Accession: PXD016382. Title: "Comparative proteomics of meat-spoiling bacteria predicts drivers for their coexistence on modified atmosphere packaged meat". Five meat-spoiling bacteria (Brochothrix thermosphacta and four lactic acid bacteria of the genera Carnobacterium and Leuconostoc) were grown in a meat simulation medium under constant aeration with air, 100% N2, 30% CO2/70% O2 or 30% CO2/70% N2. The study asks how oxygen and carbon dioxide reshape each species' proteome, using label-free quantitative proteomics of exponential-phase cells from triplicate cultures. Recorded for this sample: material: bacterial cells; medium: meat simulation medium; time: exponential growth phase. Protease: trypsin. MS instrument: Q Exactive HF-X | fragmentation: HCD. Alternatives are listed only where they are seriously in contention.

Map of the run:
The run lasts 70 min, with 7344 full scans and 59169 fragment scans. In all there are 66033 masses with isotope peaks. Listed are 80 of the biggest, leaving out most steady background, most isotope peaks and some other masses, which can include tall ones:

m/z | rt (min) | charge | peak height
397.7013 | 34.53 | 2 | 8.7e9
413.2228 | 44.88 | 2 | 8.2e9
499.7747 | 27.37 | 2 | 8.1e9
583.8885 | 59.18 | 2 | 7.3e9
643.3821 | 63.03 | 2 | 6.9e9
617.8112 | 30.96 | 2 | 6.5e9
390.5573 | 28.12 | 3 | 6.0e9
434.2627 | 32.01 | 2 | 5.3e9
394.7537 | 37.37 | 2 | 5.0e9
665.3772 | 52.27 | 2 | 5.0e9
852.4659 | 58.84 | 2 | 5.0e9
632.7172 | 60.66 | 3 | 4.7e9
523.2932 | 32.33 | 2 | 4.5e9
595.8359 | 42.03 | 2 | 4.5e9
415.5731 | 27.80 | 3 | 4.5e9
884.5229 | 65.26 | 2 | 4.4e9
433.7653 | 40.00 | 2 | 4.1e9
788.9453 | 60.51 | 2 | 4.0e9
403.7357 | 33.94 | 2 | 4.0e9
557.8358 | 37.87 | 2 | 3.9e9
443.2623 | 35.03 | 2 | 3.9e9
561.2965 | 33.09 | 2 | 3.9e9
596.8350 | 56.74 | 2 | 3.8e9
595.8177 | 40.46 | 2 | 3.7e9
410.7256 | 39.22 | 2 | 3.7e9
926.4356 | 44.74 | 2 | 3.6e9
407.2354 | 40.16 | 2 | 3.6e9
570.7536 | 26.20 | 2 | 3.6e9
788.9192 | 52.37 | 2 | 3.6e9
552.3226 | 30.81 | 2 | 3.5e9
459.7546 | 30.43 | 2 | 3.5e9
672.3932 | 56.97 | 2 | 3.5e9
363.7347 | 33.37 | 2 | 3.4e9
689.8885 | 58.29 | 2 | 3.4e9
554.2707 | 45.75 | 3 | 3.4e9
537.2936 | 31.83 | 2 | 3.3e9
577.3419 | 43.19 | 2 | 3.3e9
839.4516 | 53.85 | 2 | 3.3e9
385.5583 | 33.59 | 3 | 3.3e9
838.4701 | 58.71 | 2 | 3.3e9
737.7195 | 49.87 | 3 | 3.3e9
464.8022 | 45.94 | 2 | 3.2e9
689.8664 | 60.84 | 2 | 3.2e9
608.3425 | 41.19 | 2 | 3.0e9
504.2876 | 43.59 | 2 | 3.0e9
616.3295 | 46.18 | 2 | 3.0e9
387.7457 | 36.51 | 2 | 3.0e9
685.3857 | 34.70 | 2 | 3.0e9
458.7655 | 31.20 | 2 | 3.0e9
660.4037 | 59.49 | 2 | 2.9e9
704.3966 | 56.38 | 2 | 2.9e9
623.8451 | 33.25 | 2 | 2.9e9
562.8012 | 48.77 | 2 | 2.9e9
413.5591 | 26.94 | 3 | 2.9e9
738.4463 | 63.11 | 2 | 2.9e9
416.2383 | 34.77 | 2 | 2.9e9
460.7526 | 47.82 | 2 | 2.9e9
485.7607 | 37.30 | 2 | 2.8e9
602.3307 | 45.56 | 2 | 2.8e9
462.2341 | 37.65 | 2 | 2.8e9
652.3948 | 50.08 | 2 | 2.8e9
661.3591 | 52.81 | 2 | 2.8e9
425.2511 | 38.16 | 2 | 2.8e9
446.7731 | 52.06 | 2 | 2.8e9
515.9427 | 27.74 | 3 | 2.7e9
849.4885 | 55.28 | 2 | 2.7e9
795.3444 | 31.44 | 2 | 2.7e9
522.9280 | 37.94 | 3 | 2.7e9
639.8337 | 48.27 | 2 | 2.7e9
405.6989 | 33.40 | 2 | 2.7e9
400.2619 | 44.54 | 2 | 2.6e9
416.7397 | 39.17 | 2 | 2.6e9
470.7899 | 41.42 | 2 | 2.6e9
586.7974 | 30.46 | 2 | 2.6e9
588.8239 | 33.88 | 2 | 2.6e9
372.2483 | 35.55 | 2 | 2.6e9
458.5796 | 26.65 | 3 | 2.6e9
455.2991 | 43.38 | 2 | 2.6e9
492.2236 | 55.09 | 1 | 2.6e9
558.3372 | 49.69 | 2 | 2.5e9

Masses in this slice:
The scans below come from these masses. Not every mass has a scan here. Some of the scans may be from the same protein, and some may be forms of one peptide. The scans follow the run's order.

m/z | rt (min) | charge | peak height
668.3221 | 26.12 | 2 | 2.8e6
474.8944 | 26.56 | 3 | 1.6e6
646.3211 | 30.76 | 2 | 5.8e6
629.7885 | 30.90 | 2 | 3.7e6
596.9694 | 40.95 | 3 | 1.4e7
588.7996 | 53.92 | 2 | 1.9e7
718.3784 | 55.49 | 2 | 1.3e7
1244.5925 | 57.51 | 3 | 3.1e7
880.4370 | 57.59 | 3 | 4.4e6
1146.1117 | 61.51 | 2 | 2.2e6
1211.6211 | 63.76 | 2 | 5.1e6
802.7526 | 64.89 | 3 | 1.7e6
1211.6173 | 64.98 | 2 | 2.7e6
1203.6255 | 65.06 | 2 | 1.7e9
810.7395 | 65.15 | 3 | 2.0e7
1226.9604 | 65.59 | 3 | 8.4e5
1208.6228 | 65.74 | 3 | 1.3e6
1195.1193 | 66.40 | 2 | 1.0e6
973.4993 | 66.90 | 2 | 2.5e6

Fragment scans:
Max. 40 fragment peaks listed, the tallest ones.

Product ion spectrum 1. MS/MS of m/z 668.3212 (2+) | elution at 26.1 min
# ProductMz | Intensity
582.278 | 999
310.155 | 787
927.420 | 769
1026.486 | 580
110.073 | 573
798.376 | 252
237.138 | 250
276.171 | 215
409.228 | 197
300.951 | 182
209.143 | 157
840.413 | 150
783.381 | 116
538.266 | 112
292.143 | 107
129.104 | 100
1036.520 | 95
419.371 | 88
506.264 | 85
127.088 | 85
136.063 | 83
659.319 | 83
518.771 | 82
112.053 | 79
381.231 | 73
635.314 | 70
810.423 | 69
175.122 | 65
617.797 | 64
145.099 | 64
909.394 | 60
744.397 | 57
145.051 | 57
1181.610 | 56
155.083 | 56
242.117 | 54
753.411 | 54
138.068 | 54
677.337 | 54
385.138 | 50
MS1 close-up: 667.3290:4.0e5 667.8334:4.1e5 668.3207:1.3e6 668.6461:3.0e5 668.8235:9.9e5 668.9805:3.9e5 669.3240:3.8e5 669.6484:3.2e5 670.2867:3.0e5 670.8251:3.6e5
Matched peaks: 175.122 [y1 +R], 276.171 [y2 +T], 506.264 [y4 +TE], 635.314 [y5 +E], 798.376 [y6 +Y], 927.420 [y7 +E], 1026.486 [y8 +V], 582.278 [y9(2+) +H], 617.797 [y10(2+) +A], 310.155 [b3 +TAH], 409.228 [b4 +V], 538.266 [b5 +E], 155.083 [b2-H2O], 292.143 [b3-H2O], 145.099 [a2], 381.231 [a4], 659.319 [prec-H2O(2+)], 209.143 [int(HV-CO)], 237.138 [int(HV)], 110.073 [imm. H]
Best match: TAHVEYETETR
Assignment confidence: almost certain, 99%

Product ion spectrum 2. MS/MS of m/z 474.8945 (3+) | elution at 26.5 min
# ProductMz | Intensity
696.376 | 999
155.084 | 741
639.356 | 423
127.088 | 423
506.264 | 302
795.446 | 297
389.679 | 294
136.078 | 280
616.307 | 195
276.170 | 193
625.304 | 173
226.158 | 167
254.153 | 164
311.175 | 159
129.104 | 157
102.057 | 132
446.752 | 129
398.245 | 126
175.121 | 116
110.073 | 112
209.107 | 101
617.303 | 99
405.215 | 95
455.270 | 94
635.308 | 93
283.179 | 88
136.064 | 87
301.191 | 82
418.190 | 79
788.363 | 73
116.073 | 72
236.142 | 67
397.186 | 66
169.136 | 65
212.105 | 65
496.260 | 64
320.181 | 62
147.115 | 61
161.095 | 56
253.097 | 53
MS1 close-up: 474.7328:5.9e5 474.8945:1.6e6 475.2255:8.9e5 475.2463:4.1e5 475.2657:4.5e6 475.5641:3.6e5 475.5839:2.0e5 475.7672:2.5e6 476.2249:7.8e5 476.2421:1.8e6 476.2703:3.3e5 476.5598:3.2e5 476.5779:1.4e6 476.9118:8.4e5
Compared with scan 1, the neutral mass is about 87.03 Da heavier. Recurring here: that scan's y1, y2, y4 and y5. Shifted by that mass: scan 1's b3 to 397.186 (b4 here), b4 to 496.260 (b5 here), b5 to 625.304 (b6 here).
Matched peaks: 175.121 [y1 +R], 276.170 [y2 +T], 405.215 [y3 +E], 506.264 [y4 +T], 635.308 [y5 +E], 397.186 [b4], 496.260 [b5 +V], 625.304 [b6 +E], 788.363 [b7 +Y], 617.303 [y5-H2O], 161.095 [a2], 102.057 [imm. E], 110.073 [imm. H], 136.078 [imm. Y]
Best match: STAHVEYETETR
Assignment confidence: almost certain, 99%

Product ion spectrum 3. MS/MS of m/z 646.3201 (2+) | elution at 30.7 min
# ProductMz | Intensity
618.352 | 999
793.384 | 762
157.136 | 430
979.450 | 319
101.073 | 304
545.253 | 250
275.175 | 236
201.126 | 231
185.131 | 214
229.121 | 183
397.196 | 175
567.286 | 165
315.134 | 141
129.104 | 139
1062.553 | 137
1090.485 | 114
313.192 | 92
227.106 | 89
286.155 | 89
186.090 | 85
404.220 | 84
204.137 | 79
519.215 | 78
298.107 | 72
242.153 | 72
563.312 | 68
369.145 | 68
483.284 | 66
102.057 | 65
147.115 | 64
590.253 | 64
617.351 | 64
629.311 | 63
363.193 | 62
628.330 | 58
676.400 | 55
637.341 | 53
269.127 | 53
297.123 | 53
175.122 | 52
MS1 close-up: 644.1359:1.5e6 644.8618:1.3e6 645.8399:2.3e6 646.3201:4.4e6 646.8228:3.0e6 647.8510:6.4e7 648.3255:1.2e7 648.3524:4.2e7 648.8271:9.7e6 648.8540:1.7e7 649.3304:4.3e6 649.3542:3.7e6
Matched peaks: 147.115 [y1 +K], 404.220 [y3 +E[Carbamidomethyl]A], 567.286 [y4 +Y], 793.384 [y6 +PE], 397.196 [y6(2+)], 979.450 [y8 +GE], 185.131 [b2 +AL], 313.192 [b3 +Q], 129.104 [y1-H2O], 201.126 [y2-NH3], 1090.485 [y9-NH3], 545.253 [y9-H2O(2+)], 157.136 [a2], 186.090 [int(QG)], 227.106 [int(EP)], 242.153 [int(LQ)], 297.123 [int(QGE-H2O)], 315.134 [int(QGE)], 519.215 [int(EPEY)], 101.073 [imm. Q], 102.057 [imm. E]
Best match: ALQGEPEYE[Carbamidomethyl]AK
Assignment confidence: less likely, 35%
Other contenders: ALQGEPEYEAK[Carbamidomethyl] (less likely, 20%)
Same sequence; the site is what is uncertain.

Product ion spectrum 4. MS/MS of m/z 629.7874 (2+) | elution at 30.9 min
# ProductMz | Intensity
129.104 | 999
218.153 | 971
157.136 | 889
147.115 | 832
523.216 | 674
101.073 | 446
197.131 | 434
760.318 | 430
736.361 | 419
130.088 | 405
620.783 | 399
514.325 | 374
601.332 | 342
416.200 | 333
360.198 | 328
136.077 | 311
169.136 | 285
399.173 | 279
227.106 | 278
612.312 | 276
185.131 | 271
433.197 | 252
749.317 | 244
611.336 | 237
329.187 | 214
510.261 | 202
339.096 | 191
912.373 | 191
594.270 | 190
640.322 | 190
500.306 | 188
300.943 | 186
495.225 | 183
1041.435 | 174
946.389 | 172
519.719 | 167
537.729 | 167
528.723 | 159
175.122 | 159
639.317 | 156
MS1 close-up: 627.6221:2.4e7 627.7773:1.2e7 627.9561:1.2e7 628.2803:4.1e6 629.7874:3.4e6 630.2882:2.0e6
Matched peaks: 147.115 [y1 +K], 218.153 [y2 +A], 510.261 [y4 +YE], 736.361 [y6 +PE], 946.389 [y8 +GE[Cation:Al]], 537.729 [y9(2+) +Q], 594.270 [y10(2+) +L], 185.131 [b2 +AL], 523.216 [b5 +QGE[Cation:Al]], 749.317 [b7 +PE], 912.373 [b8 +Y], 1041.435 [b9 +E], 129.104 [y1-H2O], 130.088 [y1-NH3], 329.187 [y3-H2O], 528.723 [y9-H2O(2+)], 157.136 [a2], 620.783 [prec-H2O(2+)], 227.106 [int(PE)], 101.073 [imm. Q], 136.077 [imm. Y]
Best match: ALQGEPEYEAK plus an aluminium ion in place of three protons (+23.958 Da), site not determined
Assignment confidence: highly likely, 90%

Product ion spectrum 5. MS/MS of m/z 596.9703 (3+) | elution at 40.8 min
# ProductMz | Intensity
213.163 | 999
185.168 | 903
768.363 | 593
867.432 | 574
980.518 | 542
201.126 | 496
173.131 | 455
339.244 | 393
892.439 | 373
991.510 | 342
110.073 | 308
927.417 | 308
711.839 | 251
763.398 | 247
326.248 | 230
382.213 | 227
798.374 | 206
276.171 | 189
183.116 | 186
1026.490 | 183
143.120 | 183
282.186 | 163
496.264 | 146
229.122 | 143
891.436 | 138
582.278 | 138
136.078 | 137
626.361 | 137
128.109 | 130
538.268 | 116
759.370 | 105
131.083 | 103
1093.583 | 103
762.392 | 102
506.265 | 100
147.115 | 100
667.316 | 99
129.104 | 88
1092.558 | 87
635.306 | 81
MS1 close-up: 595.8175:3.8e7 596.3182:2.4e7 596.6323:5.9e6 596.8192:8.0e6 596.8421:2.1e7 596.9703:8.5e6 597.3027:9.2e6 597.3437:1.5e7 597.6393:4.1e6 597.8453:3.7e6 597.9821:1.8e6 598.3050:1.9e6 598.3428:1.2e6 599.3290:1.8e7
Against scan 2, this peptide measures about 366.23 Da heavier. Recurring here: scan 2's y2, y4 and y5.
Matched peaks: 276.171 [y2 +TR], 506.265 [y4 +TE], 635.306 [y5 +E], 798.374 [y6 +Y], 927.417 [y7 +E], 1026.490 [y8 +V], 582.278 [y9(2+) +H], 711.839 [y12(2+) +STA], 626.361 [b7], 382.213 [b8(2+) +H], 496.264 [b10(2+) +VE], 759.370 [y13-H2O(2+)], 143.120 [a2], 110.073 [imm. H], 136.078 [imm. Y]
Best match: GIT[Dehydrated]ISTAHVEYETETR
Assignment confidence: about even, 55%
Other contenders: GITIST[Dehydrated]AHVEYETETR (less likely, 10%); GITIS[Dehydrated]TAHVEYETETR (less likely, 10%)
Same sequence; the site is what is uncertain.

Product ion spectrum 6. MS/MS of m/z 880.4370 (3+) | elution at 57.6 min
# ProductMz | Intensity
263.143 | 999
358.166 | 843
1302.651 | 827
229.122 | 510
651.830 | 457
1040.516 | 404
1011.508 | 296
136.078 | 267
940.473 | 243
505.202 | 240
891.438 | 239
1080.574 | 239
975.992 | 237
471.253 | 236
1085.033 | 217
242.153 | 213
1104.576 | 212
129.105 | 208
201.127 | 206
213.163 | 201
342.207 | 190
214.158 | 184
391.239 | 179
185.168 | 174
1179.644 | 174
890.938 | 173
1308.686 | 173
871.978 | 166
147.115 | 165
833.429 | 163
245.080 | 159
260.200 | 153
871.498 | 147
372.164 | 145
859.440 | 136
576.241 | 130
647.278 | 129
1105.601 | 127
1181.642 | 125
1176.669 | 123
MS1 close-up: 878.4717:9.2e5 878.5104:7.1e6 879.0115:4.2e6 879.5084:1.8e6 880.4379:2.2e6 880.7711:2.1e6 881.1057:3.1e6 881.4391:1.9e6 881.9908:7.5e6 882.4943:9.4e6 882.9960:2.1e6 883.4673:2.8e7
Matched peaks: 263.143 [y2 +PF], 391.239 [y3 +K], 1302.651 [y11], 651.830 [y11(2+)], 833.429 [y14(2+) +SYI], 890.938 [y15(2+) +D], 940.473 [y16(2+) +V], 975.992 [y17(2+) +A], 1011.508 [y18(2+) +A], 1085.033 [y19(2+) +M[Oxidation]], 229.122 [b2 +ID], 358.166 [b3 +E], 471.253 [b4 +L], 859.440 [b8], 201.127 [a2], 242.153 [int(AAV)], 245.080 [int(DE)], 505.202 [int(DELM[Oxidation])], 136.078 [imm. Y], 891.438 [y15(2+) M+1]
Best match: IDELM[Oxidation]AAVDSYIPTPERDTDKPF
Assignment confidence: highly likely, 90%

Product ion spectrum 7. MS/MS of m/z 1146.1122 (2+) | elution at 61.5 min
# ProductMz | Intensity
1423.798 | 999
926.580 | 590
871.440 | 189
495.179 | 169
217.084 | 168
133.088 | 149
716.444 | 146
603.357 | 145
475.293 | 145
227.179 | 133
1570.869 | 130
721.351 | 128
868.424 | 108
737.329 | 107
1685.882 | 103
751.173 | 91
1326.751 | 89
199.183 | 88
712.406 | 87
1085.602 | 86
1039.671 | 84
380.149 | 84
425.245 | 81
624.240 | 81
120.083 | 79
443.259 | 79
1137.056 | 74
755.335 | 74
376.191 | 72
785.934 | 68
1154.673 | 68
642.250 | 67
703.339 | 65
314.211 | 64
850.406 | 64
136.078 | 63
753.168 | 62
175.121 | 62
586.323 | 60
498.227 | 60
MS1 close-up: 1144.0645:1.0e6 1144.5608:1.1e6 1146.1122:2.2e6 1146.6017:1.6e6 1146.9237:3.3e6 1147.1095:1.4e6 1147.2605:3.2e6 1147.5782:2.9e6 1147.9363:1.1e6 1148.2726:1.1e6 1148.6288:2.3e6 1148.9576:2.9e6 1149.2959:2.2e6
Matched peaks: 475.293 [y5], 603.357 [y6 +Q], 716.444 [y7 +I], 926.580 [y9 +PI], 1039.671 [y10 +I], 1154.673 [y11 +D], 1326.751 [y13 +GD], 1423.798 [y14 +P], 712.406 [y14(2+)], 1570.869 [y15 +F], 785.934 [y15(2+)], 1685.882 [y16 +D], 227.179 [b2 +LL], 314.211 [b3 +S], 443.259 [b4 +E], 721.351 [b6 +YD], 868.424 [b7 +F], 586.323 [y6-NH3], 425.245 [b4-H2O], 703.339 [b6-H2O], 850.406 [b7-H2O], 199.183 [a2], 217.084 [int(SE)], 380.149 [int(SEY)], 495.179 [int(SEYD)], 498.227 [int(PGDDI)], 120.083 [imm. F], 136.078 [imm. Y]
Best match: LLSEYDFPGDDIPIIQGSALK
Assignment confidence: almost certain, 99%

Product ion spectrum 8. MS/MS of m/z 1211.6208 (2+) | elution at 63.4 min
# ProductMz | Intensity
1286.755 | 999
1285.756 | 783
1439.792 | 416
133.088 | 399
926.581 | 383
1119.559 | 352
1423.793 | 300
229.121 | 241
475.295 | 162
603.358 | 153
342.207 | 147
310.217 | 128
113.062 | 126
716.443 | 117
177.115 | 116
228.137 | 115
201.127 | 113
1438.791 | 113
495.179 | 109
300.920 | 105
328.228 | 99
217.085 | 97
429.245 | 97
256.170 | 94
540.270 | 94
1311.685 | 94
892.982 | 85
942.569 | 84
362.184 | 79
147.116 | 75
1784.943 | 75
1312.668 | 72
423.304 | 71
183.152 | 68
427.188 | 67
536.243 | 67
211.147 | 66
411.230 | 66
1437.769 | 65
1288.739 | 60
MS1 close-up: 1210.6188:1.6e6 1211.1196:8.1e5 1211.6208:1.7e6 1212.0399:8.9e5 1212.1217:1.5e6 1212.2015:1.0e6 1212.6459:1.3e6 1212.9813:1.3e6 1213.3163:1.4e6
Matched peaks: 147.116 [y1 +K], 475.295 [y5], 603.358 [y6 +Q], 716.443 [y7 +I], 926.581 [y9 +PI], 1439.792 [y14], 229.121 [b2 +DL], 342.207 [b3 +L], 429.245 [b4 +S], 411.230 [b4-H2O], 540.270 [b5-H2O], 201.127 [a2], 495.179 [int(SEYD)]
Best match: DLLSEYDFP[Oxidation]GDDIPIIQGSALK
Assignment confidence: less likely, 35%

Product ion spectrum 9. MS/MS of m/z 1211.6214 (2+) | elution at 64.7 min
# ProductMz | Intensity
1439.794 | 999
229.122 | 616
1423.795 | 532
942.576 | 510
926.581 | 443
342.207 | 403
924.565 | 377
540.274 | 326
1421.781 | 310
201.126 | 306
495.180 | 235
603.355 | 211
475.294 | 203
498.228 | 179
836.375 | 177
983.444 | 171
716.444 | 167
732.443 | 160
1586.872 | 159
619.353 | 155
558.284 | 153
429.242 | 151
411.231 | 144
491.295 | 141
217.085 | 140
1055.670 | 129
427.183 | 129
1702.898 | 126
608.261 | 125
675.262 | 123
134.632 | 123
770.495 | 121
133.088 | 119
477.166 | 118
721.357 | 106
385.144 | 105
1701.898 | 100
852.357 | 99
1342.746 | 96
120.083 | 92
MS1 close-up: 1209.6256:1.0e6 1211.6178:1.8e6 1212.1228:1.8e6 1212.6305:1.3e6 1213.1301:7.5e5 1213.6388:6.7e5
Against scan 7, the neutral mass is about 131.02 Da heavier. Recurring here: scan 7's y5, y6 and y7. Shifted by that mass: that scan's y15 to 1701.898 (y16 here).
Matched peaks: 475.294 [y5], 603.355 [y6 +Q], 716.444 [y7 +I], 942.576 [y9 +P[Oxidation]I], 1055.670 [y10 +I], 1342.746 [y13 +GDD], 1439.794 [y14 +P], 1586.872 [y15 +F], 1701.898 [y16 +D], 229.122 [b2 +DL], 342.207 [b3 +L], 429.242 [b4 +S], 558.284 [b5 +E], 721.357 [b6 +Y], 836.375 [b7 +D], 983.444 [b8 +F], 924.565 [y9-H2O], 1421.781 [y14-H2O], 411.231 [b4-H2O], 540.274 [b5-H2O], 201.126 [a2], 217.085 [int(SE)], 385.144 [int(PGDD)], 495.180 [int(SEYD)], 498.228 [int(PGDDI)], 120.083 [imm. F], 1702.898 [y16 M+1]
Best match: DLLSEYDFPGDDIP[Oxidation]IIQGSALK
Assignment confidence: more likely than not, 65%

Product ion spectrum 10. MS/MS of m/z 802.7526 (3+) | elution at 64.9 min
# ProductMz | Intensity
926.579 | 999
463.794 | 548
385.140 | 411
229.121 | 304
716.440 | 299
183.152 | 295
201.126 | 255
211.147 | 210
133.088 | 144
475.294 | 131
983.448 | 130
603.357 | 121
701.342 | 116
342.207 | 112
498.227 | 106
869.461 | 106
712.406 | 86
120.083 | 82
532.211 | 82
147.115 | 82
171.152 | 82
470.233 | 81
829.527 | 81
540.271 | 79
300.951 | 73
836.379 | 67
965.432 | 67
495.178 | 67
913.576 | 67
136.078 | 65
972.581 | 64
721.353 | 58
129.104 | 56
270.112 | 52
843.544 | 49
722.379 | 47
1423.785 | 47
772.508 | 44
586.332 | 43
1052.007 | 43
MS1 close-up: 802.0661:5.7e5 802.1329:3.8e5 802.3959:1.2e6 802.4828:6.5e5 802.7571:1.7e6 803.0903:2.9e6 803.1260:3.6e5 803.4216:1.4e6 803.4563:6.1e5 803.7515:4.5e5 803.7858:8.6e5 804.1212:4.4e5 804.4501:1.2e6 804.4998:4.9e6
Compared with scan 7, this peptide measures about 115.03 Da heavier. The peaks in common include that scan's y5, y6, y7, y9 and y14(2+). Moved by the same mass: scan 7's b2 to 342.207 (b3 here), b6 to 836.379 (b7 here), b7 to 983.448 (b8 here).
Matched peaks: 147.115 [y1 +K], 475.294 [y5], 603.357 [y6 +Q], 716.440 [y7 +I], 829.527 [y8 +I], 926.579 [y9 +P], 463.794 [y9(2+)], 712.406 [y14(2+)], 229.121 [b2 +DL], 342.207 [b3 +L], 721.353 [b6 +SEY], 836.379 [b7 +D], 983.448 [b8 +F], 129.104 [y1-H2O], 586.332 [y6-NH3], 540.271 [b5-H2O], 965.432 [b8-H2O], 201.126 [a2], 183.152 [int(IP-CO)], 211.147 [int(IP)], 270.112 [int(PGD)], 385.140 [int(PGDD)], 495.178 [int(SEYD)], 498.227 [int(PGDDI)], 120.083 [imm. F], 136.078 [imm. Y]
Best match: DLLSEYDFPGDDIPIIQGSALK
Assignment confidence: almost certain, 99%

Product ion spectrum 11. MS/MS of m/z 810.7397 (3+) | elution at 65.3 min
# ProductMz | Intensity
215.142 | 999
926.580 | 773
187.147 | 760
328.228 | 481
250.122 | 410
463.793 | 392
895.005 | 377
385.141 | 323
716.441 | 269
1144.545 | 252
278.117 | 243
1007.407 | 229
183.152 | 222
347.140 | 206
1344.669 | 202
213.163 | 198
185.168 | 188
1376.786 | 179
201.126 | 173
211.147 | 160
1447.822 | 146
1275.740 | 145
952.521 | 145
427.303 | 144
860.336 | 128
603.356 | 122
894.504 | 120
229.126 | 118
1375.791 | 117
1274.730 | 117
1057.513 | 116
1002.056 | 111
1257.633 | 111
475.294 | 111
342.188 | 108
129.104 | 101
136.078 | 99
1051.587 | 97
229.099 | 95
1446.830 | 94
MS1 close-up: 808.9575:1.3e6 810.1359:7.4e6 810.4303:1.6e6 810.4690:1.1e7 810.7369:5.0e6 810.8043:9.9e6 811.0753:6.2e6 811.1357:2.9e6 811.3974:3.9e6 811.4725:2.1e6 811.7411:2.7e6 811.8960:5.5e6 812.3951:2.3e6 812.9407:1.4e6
Matched peaks: 475.294 [y5], 603.356 [y6 +Q], 716.441 [y7 +I], 926.580 [y9 +PI], 463.793 [y9(2+)], 860.336 [b7], 1007.407 [b8 +F], 129.104 [y1-H2O], 201.126 [y4-NH3(2+)], 385.141 [int(PGDD)], 136.078 [imm. Y]
Best match: DLLSEYDFPGDDIPIIQGSALK + an aluminium ion in place of three protons (+23.958 Da) (site open)
Assignment confidence: about even, 40%

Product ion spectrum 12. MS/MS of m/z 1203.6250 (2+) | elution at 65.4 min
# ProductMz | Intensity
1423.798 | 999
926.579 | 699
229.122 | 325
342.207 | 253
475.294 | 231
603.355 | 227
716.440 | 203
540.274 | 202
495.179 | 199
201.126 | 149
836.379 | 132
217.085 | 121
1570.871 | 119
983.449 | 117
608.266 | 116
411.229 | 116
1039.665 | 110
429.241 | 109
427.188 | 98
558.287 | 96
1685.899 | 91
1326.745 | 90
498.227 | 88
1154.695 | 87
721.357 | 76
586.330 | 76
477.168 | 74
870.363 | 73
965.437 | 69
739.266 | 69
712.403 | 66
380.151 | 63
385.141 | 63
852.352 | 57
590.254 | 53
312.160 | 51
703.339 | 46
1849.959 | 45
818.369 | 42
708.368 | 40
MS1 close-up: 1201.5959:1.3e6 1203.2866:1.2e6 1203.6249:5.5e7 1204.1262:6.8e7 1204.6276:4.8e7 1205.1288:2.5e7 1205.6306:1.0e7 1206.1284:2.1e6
Same neutral mass as scan 10, in a different charge state and at about the same time. Recurring here: scan 10's b6, b7, b8, y5, y6, y7, y9 and y14(2+).
Matched peaks: 475.294 [y5], 603.355 [y6 +Q], 716.440 [y7 +I], 926.579 [y9 +PI], 1039.665 [y10 +I], 1154.695 [y11 +D], 1326.745 [y13 +GD], 1423.798 [y14 +P], 712.403 [y14(2+)], 1570.871 [y15 +F], 1685.899 [y16 +D], 229.122 [b2 +DL], 342.207 [b3 +L], 429.241 [b4 +S], 558.287 [b5 +E], 721.357 [b6 +Y], 836.379 [b7 +D], 983.449 [b8 +F], 586.330 [y6-NH3], 411.229 [b4-H2O], 540.274 [b5-H2O], 703.339 [b6-H2O], 818.369 [b7-H2O], 965.437 [b8-H2O], 201.126 [a2], 217.085 [int(SE)], 380.151 [int(SEY)], 385.141 [int(PGDD)], 495.179 [int(SEYD)], 498.227 [int(PGDDI)]
Best match: DLLSEYDFPGDDIPIIQGSALK
Assignment confidence: almost certain, 99%

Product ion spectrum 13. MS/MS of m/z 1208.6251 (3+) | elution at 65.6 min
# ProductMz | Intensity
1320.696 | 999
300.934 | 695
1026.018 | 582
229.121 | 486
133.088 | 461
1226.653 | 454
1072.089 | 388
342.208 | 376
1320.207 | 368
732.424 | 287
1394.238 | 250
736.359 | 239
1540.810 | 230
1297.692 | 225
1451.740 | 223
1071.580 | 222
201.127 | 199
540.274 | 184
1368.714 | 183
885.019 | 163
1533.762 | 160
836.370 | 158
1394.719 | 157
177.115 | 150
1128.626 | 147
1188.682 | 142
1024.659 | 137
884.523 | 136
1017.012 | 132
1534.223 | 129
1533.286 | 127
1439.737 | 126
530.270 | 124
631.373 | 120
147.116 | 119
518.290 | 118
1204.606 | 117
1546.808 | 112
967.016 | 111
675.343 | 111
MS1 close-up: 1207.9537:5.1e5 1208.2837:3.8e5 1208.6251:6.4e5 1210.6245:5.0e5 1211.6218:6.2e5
Matched peaks: 147.116 [y1 +K], 736.359 [y6], 1546.808 [y14], 967.016 [y18(2+)], 1072.089 [y20(2+) +PI], 1128.626 [y21(2+) +I], 1320.696 [y25(2+)], 1394.238 [y26(2+) +F], 1451.740 [y27(2+) +D], 1533.286 [y28(2+) +Y], 229.121 [b2 +DL], 342.208 [b3 +L], 836.370 [b7], 540.274 [b5-H2O], 201.127 [a2]
Best match: DLLSEYDFPGDDIPIIQ[Deamidated]GSALKALQGEPEYEAK via the M+1 peak
Assignment confidence: about even, 55%
Other contenders: DLLSEYDFPGDDIPIIQGSALKALQ[Deamidated]GEPEYEAK via the M+1 peak (less likely, 30%)

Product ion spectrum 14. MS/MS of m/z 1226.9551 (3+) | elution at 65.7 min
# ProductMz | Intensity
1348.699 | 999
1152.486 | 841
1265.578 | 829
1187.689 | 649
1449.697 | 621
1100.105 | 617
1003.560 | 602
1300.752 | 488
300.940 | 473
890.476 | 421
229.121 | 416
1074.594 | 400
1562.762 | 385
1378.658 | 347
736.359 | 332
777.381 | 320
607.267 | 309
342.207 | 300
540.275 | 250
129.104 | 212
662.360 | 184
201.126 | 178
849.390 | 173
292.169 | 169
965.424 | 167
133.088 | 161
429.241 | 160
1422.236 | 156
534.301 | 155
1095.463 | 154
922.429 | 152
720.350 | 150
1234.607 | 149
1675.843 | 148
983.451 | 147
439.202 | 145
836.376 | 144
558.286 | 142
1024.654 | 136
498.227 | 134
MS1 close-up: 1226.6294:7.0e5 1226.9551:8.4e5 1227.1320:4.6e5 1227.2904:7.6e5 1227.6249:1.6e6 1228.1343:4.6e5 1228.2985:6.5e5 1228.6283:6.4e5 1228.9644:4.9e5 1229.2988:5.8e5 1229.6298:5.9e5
Matched peaks: 736.359 [y6], 922.429 [y8 +GE], 1234.607 [y11 +ALQ], 1100.105 [y20(2+)], 1348.699 [y25(2+)], 1422.236 [y26(2+) +F], 229.121 [b2 +DL], 342.207 [b3 +L], 429.241 [b4 +S], 558.286 [b5 +E], 836.376 [b7 +YD], 983.451 [b8 +F], 129.104 [y1-H2O], 540.275 [b5-H2O], 965.424 [b8-H2O], 201.126 [a2], 498.227 [int(PGDDI)]
Best match: DLLSEYDFPGDDIPIIQGSALK[Carbamidomethyl]ALQGEPEYEAK
Assignment confidence: less likely, 35%

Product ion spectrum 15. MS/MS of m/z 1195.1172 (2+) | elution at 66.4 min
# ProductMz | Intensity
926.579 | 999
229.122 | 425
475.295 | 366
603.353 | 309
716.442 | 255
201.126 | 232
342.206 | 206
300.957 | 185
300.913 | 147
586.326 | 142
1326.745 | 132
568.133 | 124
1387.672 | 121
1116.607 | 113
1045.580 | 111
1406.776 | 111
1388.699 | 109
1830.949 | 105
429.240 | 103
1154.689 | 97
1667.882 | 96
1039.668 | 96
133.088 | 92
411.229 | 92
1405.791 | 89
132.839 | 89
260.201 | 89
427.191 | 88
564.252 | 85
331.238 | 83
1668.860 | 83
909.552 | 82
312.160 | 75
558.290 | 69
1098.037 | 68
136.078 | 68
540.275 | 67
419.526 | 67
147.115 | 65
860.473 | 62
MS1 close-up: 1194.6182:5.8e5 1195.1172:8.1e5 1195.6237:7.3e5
Matched peaks: nothing assigned
Best match: no reliable match

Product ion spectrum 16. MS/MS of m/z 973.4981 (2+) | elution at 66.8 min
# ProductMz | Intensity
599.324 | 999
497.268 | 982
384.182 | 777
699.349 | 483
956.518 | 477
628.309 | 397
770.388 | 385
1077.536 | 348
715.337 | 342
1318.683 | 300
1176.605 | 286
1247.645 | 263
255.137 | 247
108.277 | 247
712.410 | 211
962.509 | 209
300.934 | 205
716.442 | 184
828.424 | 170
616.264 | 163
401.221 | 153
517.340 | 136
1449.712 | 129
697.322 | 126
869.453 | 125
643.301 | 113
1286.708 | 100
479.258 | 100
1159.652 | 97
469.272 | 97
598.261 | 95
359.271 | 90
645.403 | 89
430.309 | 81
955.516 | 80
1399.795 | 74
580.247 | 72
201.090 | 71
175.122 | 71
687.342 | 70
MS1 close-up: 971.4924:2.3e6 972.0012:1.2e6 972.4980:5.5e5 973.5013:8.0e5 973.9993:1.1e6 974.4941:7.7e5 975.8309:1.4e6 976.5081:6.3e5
Matched peaks: 175.122 [y1 +R], 401.221 [y3 +PE], 599.324 [y5 +PT], 712.410 [y6 +I], 962.509 [y8 +SY], 1077.536 [y9 +D], 1176.605 [y10 +V], 1247.645 [y11 +A], 1318.683 [y12 +A], 255.137 [b2 +[Delta:H(2)C(2)]-ID], 384.182 [b3 +E], 497.268 [b4 +L], 628.309 [b5 +M], 699.349 [b6 +A], 770.388 [b7 +A], 869.453 [b8 +V], 479.258 [b4-H2O], 469.272 [a4]
Best match: [Delta:H(2)C(2)]-IDELMAAVDSYIPTPER
Assignment confidence: highly likely, 90%

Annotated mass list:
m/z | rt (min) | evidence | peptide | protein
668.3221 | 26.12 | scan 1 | TAHVEYETETR | tuf
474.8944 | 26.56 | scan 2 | STAHVEYETETR | tuf
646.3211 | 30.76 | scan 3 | ALQGEPEYE[Carbamidomethyl]AK (only a guess) | tuf, if the peptide is right
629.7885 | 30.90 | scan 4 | ALQGEPEYEAK with an aluminium ion in place of three protons (+23.958 Da) (unlocalised) | tuf
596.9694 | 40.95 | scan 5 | GIT[Dehydrated]ISTAHVEYETETR (uncertain) | tuf, if the peptide is right
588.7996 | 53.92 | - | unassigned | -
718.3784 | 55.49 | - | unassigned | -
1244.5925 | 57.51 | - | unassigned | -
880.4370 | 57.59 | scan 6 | IDELM[Oxidation]AAVDSYIPTPERDTDKPF | tuf
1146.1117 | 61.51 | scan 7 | LLSEYDFPGDDIPIIQGSALK | tuf
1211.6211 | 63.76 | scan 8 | DLLSEYDFP[Oxidation]GDDIPIIQGSALK (only a guess) | tuf, if the peptide is right
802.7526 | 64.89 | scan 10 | DLLSEYDFPGDDIPIIQGSALK | tuf
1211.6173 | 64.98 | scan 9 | DLLSEYDFPGDDIP[Oxidation]IIQGSALK (uncertain) | tuf, if the peptide is right
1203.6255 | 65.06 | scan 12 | DLLSEYDFPGDDIPIIQGSALK | tuf
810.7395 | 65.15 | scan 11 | DLLSEYDFPGDDIPIIQGSALK plus an aluminium ion in place of three protons (+23.958 Da), site not determined (only a guess) | tuf, if the peptide is right
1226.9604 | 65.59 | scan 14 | DLLSEYDFPGDDIPIIQGSALK[Carbamidomethyl]ALQGEPEYEAK (only a guess) | tuf, if the peptide is right
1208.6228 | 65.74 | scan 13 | DLLSEYDFPGDDIPIIQ[Deamidated]GSALKALQGEPEYEAK via the M+1 peak (uncertain) | tuf
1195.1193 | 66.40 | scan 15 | unassigned | -
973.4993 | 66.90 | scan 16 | [Delta:H(2)C(2)]-IDELMAAVDSYIPTPER | tuf

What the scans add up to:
- Scans 1, 2, 4, 6, 7, 10, 12, 13 and 16: 8 peptides of Elongation factor Tu (tuf, A0A1D2KGU1). These scans cover residues 64-75 and 156-211 of its 394 residues. Scans 3, 5, 8, 9, 11 and 14 may belong here too.